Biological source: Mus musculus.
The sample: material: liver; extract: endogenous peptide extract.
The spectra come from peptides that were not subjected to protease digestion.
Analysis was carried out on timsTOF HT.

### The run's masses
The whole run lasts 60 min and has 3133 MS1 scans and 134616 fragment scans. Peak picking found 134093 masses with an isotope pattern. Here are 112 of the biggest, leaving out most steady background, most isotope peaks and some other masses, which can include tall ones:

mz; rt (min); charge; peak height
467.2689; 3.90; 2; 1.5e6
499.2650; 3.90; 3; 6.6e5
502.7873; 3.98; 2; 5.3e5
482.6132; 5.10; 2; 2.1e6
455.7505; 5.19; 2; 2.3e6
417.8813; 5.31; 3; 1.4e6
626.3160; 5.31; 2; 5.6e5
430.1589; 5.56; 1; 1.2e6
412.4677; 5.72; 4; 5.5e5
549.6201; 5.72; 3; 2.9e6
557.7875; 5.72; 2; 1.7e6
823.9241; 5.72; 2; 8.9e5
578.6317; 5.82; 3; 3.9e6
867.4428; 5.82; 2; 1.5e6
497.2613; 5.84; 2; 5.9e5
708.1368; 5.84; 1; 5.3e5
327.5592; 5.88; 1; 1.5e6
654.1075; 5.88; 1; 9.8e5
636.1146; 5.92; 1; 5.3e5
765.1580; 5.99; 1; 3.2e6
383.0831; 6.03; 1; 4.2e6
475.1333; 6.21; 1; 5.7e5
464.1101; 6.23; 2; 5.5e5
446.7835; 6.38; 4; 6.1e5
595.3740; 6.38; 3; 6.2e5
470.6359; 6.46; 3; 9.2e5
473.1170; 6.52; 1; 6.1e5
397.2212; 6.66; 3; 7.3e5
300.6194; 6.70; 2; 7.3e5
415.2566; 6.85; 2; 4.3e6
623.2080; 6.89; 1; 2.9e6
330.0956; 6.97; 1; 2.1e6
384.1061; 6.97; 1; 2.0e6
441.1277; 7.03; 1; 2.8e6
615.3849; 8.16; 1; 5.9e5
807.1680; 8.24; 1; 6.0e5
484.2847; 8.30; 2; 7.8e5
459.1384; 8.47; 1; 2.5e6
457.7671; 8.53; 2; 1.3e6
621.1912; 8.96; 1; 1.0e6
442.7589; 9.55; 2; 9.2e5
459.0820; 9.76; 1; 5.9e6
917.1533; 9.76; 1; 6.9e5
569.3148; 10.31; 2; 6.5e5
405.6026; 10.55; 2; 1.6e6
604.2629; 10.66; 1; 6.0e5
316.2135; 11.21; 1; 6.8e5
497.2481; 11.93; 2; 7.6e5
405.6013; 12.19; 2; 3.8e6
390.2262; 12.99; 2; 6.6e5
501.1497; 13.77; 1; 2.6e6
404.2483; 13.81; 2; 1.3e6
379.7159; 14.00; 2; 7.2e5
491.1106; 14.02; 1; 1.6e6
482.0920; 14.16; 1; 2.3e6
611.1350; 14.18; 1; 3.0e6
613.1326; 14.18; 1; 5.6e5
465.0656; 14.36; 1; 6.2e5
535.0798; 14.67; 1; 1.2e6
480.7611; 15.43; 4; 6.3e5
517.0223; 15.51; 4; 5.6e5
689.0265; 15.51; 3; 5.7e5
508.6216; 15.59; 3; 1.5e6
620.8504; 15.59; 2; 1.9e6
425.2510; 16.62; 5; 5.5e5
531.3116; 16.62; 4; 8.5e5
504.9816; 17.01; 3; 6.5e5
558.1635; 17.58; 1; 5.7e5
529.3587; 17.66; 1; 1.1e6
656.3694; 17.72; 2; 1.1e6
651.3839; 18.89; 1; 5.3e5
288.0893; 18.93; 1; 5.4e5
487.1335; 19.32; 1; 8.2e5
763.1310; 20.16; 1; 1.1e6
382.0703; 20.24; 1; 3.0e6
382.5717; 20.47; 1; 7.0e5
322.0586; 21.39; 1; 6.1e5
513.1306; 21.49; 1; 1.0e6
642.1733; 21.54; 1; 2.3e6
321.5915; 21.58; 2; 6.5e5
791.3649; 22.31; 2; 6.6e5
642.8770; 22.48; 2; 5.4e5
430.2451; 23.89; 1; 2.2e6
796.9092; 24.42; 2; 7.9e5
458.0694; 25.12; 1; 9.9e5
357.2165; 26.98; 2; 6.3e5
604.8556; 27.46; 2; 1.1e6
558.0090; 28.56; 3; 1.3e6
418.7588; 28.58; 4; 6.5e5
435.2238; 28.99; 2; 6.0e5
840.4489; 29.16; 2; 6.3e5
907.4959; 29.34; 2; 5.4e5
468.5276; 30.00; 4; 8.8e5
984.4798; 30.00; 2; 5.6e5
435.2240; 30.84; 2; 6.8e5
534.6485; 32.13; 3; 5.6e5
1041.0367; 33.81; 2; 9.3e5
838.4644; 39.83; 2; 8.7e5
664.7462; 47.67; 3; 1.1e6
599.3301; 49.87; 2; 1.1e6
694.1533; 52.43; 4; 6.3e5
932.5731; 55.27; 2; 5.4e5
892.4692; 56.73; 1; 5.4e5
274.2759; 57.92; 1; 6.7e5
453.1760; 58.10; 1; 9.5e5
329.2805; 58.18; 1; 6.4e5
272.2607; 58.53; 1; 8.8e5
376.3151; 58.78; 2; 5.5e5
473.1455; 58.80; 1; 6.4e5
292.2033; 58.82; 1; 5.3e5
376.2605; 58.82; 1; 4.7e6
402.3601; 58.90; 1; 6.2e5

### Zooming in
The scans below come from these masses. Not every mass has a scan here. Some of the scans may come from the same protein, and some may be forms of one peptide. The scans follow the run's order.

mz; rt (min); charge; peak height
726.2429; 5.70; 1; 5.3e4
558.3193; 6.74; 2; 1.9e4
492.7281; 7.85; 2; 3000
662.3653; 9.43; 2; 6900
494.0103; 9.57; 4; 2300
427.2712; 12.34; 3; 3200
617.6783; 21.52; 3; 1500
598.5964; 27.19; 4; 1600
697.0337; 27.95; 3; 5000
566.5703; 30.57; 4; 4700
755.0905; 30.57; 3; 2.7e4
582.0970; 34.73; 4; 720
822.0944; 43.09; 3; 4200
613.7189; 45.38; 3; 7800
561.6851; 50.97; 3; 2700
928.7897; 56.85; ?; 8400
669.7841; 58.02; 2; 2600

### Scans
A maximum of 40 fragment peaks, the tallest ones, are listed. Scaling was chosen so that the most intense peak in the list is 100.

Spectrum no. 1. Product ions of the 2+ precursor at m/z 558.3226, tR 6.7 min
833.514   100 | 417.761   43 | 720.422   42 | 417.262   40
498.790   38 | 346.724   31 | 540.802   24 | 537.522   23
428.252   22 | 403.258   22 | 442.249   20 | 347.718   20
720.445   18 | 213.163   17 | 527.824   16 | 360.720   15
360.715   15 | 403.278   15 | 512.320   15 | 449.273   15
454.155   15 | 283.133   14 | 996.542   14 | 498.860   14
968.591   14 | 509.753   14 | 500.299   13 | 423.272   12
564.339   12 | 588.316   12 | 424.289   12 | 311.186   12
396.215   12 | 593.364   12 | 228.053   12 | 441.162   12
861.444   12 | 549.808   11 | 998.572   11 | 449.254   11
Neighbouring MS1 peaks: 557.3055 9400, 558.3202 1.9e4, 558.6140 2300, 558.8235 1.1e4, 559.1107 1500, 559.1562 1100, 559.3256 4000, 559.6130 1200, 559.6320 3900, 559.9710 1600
Ions assigned: 833.51 b7; 417.76 b7++ 13C; 720.42 b6; 417.26 b7++; 498.79 b8++; 360.72 b6++; 283.13 y2; 311.19 b5++; 396.22 y3; 549.81 prec-NH3++
Hits:
1. KHRAQVIYT | 98%
From: Small ribosomal subunit protein eS25 (Rps25, P62852)

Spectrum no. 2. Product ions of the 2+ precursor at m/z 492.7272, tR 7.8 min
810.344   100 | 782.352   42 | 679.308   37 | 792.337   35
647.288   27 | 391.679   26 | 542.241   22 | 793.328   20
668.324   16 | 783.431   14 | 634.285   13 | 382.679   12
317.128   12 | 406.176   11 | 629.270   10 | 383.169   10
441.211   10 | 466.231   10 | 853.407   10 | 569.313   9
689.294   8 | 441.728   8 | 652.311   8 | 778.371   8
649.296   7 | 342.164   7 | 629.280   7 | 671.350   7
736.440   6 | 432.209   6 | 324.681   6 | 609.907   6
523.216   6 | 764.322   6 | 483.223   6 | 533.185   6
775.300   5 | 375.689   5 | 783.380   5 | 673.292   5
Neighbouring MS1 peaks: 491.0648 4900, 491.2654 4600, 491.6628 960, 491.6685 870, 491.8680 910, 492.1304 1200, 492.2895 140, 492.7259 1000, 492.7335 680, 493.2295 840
Ions assigned: 810.34 b7; 782.35 a7; 792.34 b7-H2O; 647.29 b6; 542.24 b5-H2O; 668.32 y6; 317.13 b3; 629.27 b6-H2O; 853.41 y8; 778.37 y7-H2O
Hits:
1. MGQKDSYVG | 98%
From: Actin, cytoplasmic 2 (Actg1, P63260) (or a close relative)

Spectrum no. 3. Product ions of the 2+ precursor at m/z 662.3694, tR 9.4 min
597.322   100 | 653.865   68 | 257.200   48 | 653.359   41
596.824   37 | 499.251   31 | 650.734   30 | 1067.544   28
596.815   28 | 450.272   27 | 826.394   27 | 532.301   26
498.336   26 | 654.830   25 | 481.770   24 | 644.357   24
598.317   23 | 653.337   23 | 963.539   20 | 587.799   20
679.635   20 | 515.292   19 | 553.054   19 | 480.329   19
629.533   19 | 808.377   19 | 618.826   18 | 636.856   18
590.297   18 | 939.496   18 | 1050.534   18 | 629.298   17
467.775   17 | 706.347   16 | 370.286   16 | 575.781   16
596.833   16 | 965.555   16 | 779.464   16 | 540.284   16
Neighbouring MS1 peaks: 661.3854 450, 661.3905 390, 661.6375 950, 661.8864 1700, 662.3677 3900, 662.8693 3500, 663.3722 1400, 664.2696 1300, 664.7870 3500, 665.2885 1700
Ions assigned: 653.87 prec-NH3++; 257.20 b2; 653.36 prec-H2O++; 596.82 b10++; 499.25 y4; 1067.54 y9; 826.39 y7; 532.30 b9++; 498.34 b4; 481.77 b8++; 598.32 y10++; 480.33 b4-H2O; 808.38 y7-H2O; 939.50 y8
Hits:
1. KKQLPTEHTEL | 99%
From: Carboxylesterase 1E (Ces1e, Q64176)

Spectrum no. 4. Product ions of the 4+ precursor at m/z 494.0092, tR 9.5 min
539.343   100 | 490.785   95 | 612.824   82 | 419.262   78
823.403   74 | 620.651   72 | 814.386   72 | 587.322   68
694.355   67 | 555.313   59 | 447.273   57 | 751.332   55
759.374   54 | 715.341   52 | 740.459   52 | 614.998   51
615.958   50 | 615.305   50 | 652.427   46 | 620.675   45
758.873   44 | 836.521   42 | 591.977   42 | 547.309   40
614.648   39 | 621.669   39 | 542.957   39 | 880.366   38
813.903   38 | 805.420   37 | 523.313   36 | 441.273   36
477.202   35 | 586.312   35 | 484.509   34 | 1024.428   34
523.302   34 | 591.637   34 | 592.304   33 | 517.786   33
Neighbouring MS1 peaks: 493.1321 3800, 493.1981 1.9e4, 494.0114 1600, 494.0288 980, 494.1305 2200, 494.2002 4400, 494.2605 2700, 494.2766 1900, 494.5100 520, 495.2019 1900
Ions assigned: 539.34 y4; 490.79 y9++; 612.82 y11++; 620.65 y16+++; 814.39 y14-NH3++; 694.36 y12++; 555.31 y10++; 447.27 y8++; 759.37 y13++ 13C; 652.43 y5; 758.87 y13++; 836.52 y7; 591.98 y15+++ 13C; 813.90 y14-H2O++; 586.31 b5; 591.64 y15+++
Hits:
1. ISKQEYDESGPSIVHRK | 99%
From: Actin, cytoplasmic 2 (Actg1, P63260) (or a close relative)

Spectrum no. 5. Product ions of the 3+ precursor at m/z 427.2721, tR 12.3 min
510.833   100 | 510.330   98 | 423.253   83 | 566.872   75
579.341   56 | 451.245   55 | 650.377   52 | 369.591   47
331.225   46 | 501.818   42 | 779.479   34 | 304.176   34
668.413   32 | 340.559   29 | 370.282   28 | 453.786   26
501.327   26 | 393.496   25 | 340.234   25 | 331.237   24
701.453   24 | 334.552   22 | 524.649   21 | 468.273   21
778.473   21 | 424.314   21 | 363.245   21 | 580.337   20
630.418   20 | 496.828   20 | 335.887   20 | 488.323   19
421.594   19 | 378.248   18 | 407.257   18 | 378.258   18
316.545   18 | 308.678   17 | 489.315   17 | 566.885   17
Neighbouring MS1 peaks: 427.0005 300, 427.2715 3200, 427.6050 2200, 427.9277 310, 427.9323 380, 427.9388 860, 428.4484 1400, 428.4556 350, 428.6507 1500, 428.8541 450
Ions assigned: 510.83 b8++ 13C; 510.33 b8++; 423.25 a3; 566.87 b9++; 579.34 b4; 451.25 b3; 650.38 b5; 501.82 b8-NH3++; 304.18 b2; 370.28 int(KKL); 453.79 b7++; 501.33 b8-H2O++; 701.45 y6; 778.47 b6; 630.42 y5; 421.59 prec-NH3+++
Hits:
1. RFFKAKKLIE | 99%
From: Transmembrane emp24 domain-containing protein 10 (Tmed10, Q9D1D4)

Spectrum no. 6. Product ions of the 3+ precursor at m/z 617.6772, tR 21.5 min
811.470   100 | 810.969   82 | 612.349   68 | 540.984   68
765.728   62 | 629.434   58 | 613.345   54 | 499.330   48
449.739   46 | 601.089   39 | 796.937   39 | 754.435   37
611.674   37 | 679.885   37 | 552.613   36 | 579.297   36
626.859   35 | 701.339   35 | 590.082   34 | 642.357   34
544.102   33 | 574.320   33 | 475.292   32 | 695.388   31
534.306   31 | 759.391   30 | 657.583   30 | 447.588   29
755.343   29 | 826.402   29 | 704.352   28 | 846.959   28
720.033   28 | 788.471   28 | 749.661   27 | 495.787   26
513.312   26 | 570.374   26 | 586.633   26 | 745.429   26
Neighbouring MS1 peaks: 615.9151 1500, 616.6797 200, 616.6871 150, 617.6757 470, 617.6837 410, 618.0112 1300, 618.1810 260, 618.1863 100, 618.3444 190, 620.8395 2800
Ions assigned: 540.98 y14+++; 754.44 y13++; 826.40 y7; 745.43 b13++
Hits:
1. TELLAKKQLPTEHTEL | 90%
From: Carboxylesterase 1E (Ces1e, Q64176)

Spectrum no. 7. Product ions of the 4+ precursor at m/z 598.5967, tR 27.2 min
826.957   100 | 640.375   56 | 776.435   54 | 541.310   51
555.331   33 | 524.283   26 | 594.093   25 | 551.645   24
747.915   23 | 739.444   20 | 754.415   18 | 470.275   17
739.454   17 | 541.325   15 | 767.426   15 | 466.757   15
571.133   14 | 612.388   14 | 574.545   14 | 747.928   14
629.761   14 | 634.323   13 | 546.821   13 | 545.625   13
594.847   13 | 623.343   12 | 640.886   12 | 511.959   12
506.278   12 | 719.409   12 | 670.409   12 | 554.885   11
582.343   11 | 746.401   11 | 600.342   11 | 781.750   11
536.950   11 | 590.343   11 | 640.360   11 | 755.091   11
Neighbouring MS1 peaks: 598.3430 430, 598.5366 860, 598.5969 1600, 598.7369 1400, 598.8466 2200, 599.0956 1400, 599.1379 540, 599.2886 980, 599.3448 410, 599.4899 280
Ions assigned: 826.96 y17++; 640.38 b6; 776.44 y16++; 541.31 b5; 555.33 y10++; 524.28 b5-NH3; 594.09 prec-H2O++++; 551.65 y17+++; 739.44 b7; 754.42 y6; 470.28 b4; 767.43 y16-H2O++; 747.93 y15++; 546.82 y10-NH3++; 623.34 b6-NH3; 506.28 b11++; 719.41 y14++; 755.09 y23+++
Hits:
1. KNQVAVVTGGGTGIGKAVSRELLH | 90%
From: Peroxisomal trans-2-enoyl-CoA reductase (Pecr, Q99MZ7)

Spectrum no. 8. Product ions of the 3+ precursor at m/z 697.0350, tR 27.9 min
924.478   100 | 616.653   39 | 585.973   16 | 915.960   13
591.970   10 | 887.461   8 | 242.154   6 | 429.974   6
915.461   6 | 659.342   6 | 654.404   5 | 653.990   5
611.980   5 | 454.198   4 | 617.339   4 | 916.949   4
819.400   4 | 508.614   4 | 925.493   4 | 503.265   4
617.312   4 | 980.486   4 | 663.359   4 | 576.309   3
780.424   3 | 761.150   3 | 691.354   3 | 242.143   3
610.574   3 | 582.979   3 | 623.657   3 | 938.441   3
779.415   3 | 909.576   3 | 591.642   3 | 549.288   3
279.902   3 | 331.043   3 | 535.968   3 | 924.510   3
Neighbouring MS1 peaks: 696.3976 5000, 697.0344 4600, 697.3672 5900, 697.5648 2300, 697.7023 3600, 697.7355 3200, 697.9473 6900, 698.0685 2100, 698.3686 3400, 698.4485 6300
Ions assigned: 924.48 y16++; 616.65 y16+++; 915.96 y16-NH3++; 242.15 b2; 915.46 y16-H2O++; 659.34 y17+++; 454.20 y4; 691.35 prec-NH3+++
Hits:
1. IQPQANTSLHRILYYSQG | 60%
From: Protein mono-ADP-ribosyltransferase PARP4 (Parp4, E9PYK3), if the peptide is right

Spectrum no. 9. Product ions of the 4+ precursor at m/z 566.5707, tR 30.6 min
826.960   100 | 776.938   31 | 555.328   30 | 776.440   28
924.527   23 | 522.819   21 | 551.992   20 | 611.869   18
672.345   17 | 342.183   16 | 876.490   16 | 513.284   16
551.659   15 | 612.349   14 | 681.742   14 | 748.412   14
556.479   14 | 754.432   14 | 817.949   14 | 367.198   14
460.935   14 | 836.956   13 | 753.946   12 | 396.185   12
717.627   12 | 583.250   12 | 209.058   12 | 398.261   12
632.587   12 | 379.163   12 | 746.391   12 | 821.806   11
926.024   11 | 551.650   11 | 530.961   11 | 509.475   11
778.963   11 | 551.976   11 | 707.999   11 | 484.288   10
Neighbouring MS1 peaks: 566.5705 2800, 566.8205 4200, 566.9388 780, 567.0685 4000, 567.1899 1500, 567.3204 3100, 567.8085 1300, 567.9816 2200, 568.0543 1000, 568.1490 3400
Relative to scan 7, the neutral mass is about 128.10 Da lighter. Shared peaks include that scan's y6, y10++, y16++, y17++ and y17+++.
Ions assigned: 826.96 y17++; 776.94 y16++ 13C; 555.33 y10++; 776.44 y16++; 924.53 y8; 611.87 y11++; 342.18 b3; 876.49 y18++; 754.43 y6; 817.95 y17-H2O++; 460.94 y13+++; 396.19 b4-NH3; 926.02 y19++; 551.65 y17+++
Hits:
1. NQVAVVTGGGTGIGKAVSRELLH | 90%
From: Peroxisomal trans-2-enoyl-CoA reductase (Pecr, Q99MZ7)

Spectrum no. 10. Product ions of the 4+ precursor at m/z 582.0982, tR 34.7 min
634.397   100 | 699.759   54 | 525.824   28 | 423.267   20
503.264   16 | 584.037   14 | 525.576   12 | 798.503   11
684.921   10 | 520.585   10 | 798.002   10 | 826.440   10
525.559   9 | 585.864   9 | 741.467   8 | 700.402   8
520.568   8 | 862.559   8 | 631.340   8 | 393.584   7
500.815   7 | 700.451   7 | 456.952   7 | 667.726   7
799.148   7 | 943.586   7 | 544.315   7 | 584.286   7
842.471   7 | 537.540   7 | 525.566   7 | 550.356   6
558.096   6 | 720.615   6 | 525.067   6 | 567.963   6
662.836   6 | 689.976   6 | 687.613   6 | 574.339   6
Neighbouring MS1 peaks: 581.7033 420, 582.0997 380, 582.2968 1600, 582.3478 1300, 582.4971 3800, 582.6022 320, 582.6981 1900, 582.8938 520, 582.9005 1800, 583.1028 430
Ions assigned: 634.40 y11++; 699.76 y18+++; 423.27 y11+++; 503.26 int(PNYK); 798.50 y14++ 13C; 684.92 y12++; 798.00 y14++; 826.44 b7-H2O; 585.86 y10++; 741.47 y13++; 500.82 y8++; 456.95 y12+++; 943.59 y16++; 550.36 y9++; 525.07 y18++++
Hits:
1. EVPNYKLITPAVVSERLKIR | 90%
From: Small ribosomal subunit protein eS25 (Rps25, P62852)

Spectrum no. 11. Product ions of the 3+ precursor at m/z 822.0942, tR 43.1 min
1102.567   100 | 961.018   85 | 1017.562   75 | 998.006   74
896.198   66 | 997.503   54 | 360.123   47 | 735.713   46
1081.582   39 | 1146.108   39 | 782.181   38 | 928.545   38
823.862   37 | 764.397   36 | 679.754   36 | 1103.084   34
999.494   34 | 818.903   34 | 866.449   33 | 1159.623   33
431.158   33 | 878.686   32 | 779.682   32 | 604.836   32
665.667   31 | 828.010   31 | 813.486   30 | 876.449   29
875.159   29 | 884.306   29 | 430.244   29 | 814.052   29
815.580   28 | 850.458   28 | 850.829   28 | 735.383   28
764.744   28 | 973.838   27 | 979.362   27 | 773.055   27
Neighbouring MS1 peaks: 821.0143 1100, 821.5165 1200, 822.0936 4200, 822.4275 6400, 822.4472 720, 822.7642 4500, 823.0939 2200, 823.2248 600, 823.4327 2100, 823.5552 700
Ions assigned: 1102.57 b20++; 961.02 y17++; 1017.56 y18++; 998.01 b18++ 13C; 997.50 b18++; 360.12 b3; 1081.58 y20++; 1146.11 y21++; 999.49 b9; 431.16 b4; 604.84 y10++
Hits:
1. [Acetyl]-MEGALAERVGAEPFHRVTPLLE | 90%
From: Serine dehydratase-like (Sdsl, Q8R238)

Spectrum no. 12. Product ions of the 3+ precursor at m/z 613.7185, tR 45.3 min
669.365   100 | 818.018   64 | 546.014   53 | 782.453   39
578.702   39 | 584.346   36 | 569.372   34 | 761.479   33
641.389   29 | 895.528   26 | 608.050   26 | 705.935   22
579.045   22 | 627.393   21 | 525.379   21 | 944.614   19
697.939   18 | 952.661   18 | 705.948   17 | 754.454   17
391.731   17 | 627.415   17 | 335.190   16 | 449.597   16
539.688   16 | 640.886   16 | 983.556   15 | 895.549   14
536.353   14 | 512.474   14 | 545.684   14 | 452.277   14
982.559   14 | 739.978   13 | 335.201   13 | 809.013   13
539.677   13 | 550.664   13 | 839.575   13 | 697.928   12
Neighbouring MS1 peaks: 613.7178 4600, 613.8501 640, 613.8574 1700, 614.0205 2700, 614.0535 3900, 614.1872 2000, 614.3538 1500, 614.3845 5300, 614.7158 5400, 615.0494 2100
Ions assigned: 669.37 b6; 818.02 b15++; 782.45 b7; 584.35 b11++; 761.48 b14++; 895.53 b8; 608.05 prec-NH3+++; 705.94 y13-NH3++; 944.61 y9; 754.45 a7; 391.73 b7++; 335.19 b6++; 640.89 b12++; 983.56 b9 13C; 982.56 b9; 809.01 b15-H2O++; 839.58 y8-H2O
Hits:
1. RAALQELLSKGLIKLVS | 99%
From: Small ribosomal subunit protein eS25 (Rps25, P62852)

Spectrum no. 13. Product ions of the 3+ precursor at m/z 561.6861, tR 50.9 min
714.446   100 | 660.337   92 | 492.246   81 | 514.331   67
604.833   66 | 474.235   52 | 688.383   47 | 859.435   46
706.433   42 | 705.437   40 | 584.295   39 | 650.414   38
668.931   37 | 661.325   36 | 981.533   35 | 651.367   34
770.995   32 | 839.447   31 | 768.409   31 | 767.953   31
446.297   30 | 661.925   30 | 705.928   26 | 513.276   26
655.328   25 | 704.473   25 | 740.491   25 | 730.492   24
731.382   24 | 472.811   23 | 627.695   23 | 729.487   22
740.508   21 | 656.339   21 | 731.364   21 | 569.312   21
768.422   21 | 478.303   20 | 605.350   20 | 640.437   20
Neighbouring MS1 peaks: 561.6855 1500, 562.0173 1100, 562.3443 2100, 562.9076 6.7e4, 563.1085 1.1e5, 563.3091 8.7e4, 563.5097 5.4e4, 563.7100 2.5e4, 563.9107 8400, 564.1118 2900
Ions assigned: 714.45 y13++; 514.33 y14+++; 706.43 y13-NH3++ 13C; 705.44 y13-H2O++; 650.41 y12++; 771.00 y14++; 446.30 y4; 705.93 y13-NH3++; 472.81 y9++; 729.49 y7
Hits:
1. AALQELLSKGLIKLVS | 90%
From: Small ribosomal subunit protein eS25 (Rps25, P62852)

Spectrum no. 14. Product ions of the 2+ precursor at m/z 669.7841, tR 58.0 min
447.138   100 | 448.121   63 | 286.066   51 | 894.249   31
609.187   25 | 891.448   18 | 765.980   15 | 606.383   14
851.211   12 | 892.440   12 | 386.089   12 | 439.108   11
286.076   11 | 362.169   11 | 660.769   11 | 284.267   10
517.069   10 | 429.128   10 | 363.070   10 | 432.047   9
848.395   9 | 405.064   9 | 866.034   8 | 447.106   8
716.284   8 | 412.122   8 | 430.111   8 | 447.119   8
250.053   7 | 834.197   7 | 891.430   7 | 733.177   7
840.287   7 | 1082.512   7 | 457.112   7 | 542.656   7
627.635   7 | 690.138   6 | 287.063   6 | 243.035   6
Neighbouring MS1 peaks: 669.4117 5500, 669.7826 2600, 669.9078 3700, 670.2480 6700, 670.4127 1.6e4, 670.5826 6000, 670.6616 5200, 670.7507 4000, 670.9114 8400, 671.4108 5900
Ions assigned: none made
Hits: unidentified

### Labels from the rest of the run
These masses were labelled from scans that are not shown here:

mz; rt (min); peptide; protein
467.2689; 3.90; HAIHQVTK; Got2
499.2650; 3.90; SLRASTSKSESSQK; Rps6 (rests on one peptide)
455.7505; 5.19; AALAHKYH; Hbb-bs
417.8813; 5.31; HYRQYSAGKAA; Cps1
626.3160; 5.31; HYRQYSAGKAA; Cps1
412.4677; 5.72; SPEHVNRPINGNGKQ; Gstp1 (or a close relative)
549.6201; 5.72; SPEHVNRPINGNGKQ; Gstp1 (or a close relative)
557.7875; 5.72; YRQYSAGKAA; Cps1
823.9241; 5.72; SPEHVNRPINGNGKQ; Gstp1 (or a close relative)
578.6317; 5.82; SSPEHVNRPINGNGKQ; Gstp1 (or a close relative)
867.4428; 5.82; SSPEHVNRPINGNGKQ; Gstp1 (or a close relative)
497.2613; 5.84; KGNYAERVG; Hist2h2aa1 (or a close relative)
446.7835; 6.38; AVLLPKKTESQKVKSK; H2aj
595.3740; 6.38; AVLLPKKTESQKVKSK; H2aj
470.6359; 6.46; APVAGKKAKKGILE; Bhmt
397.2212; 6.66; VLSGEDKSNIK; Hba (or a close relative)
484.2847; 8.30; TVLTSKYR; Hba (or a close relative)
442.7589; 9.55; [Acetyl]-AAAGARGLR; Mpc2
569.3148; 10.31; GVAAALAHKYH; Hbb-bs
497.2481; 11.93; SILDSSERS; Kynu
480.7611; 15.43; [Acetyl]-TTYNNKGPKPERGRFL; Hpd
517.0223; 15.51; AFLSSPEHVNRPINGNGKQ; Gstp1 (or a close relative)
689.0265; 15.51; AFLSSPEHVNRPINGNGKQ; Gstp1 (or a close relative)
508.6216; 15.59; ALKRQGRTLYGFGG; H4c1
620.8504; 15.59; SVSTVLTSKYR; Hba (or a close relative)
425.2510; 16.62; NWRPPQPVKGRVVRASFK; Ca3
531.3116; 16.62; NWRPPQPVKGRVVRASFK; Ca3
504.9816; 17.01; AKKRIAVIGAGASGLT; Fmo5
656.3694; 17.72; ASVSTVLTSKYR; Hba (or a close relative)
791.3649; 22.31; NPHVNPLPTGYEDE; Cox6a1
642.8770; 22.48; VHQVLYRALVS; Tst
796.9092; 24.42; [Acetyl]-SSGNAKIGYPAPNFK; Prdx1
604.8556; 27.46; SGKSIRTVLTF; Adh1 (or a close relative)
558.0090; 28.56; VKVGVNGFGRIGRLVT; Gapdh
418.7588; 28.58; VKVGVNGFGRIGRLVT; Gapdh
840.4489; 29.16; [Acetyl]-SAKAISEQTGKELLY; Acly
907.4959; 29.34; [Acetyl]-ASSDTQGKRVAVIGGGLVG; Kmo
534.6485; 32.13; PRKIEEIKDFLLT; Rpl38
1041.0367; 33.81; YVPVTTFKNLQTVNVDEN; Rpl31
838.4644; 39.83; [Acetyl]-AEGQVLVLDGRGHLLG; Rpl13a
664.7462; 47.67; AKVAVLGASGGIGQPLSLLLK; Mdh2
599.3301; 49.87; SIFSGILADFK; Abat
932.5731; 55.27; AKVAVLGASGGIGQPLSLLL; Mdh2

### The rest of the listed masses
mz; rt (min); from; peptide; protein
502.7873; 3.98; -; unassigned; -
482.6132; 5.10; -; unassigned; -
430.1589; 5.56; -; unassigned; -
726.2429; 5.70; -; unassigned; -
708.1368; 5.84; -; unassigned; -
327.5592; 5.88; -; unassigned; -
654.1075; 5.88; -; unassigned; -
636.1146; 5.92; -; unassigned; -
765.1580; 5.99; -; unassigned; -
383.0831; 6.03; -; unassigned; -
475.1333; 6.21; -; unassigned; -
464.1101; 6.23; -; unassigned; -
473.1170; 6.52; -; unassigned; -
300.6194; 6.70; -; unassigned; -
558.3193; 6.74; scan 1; KHRAQVIYT; Rps25
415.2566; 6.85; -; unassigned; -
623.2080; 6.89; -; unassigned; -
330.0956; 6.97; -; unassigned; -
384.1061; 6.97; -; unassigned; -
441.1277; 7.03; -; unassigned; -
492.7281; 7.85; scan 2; MGQKDSYVG; Actg1 (or a close relative)
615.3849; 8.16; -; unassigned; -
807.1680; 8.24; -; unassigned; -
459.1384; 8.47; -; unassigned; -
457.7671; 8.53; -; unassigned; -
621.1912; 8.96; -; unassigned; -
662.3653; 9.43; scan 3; KKQLPTEHTEL; Ces1e
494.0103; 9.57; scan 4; ISKQEYDESGPSIVHRK; Actg1 (or a close relative)
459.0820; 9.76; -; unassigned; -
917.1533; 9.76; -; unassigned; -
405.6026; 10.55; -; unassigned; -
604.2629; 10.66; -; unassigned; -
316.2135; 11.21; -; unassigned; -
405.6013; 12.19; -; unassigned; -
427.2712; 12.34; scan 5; RFFKAKKLIE; Tmed10
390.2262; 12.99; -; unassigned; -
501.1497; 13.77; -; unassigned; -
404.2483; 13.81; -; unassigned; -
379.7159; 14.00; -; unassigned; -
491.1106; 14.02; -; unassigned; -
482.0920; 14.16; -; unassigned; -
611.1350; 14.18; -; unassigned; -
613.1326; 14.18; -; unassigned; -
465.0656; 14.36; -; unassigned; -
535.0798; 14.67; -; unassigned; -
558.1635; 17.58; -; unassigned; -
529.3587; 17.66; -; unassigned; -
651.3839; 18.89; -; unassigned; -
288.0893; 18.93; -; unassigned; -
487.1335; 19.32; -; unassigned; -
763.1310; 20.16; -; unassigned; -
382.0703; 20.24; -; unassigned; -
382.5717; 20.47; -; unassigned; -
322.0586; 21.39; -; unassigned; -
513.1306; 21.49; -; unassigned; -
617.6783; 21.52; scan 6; TELLAKKQLPTEHTEL; Ces1e
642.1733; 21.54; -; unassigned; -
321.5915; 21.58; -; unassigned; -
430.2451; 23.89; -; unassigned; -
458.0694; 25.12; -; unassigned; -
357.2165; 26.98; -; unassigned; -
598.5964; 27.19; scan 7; KNQVAVVTGGGTGIGKAVSRELLH; Pecr
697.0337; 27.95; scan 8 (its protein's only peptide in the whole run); IQPQANTSLHRILYYSQG (uncertain); Parp4, if the peptide is right (rests on one peptide)
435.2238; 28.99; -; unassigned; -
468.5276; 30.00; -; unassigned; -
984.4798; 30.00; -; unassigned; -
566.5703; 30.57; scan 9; NQVAVVTGGGTGIGKAVSRELLH; Pecr
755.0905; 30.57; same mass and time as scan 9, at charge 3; NQVAVVTGGGTGIGKAVSRELLH; Pecr
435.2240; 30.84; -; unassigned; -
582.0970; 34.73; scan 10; EVPNYKLITPAVVSERLKIR; Rps25
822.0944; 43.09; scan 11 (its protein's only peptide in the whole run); [Acetyl]-MEGALAERVGAEPFHRVTPLLE; Sdsl (rests on one peptide)
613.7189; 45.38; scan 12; RAALQELLSKGLIKLVS; Rps25
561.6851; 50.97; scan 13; AALQELLSKGLIKLVS; Rps25
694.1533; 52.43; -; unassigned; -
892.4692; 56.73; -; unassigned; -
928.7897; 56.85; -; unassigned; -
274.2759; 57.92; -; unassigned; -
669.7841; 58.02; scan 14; unassigned; -
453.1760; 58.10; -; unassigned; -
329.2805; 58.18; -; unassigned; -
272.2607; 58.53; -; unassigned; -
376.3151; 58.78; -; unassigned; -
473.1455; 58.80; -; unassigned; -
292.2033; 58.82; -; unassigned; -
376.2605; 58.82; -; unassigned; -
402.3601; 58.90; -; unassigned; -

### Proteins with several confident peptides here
- Scans 1, 10, 12 and 13: 4 peptides of Small ribosomal subunit protein eS25 (Rps25, P62852). These scans cover residues 61-80 and 85-110 of its 125 residues.
- Scans 2 and 4: 2 peptides of Actin, cytoplasmic 2 (Actg1, P63260). These scans cover residues 47-55 and 357-373 of its 375 residues. Each could also come from a close relative.
- Scans 3 and 6: 2 peptides of Carboxylesterase 1E (Ces1e, Q64176). These scans cover residues 547-562 of its 562 residues.
- Scans 7 and 9: 2 peptides of Peroxisomal trans-2-enoyl-CoA reductase (Pecr, Q99MZ7). These scans cover residues 17-40 of its 303 residues.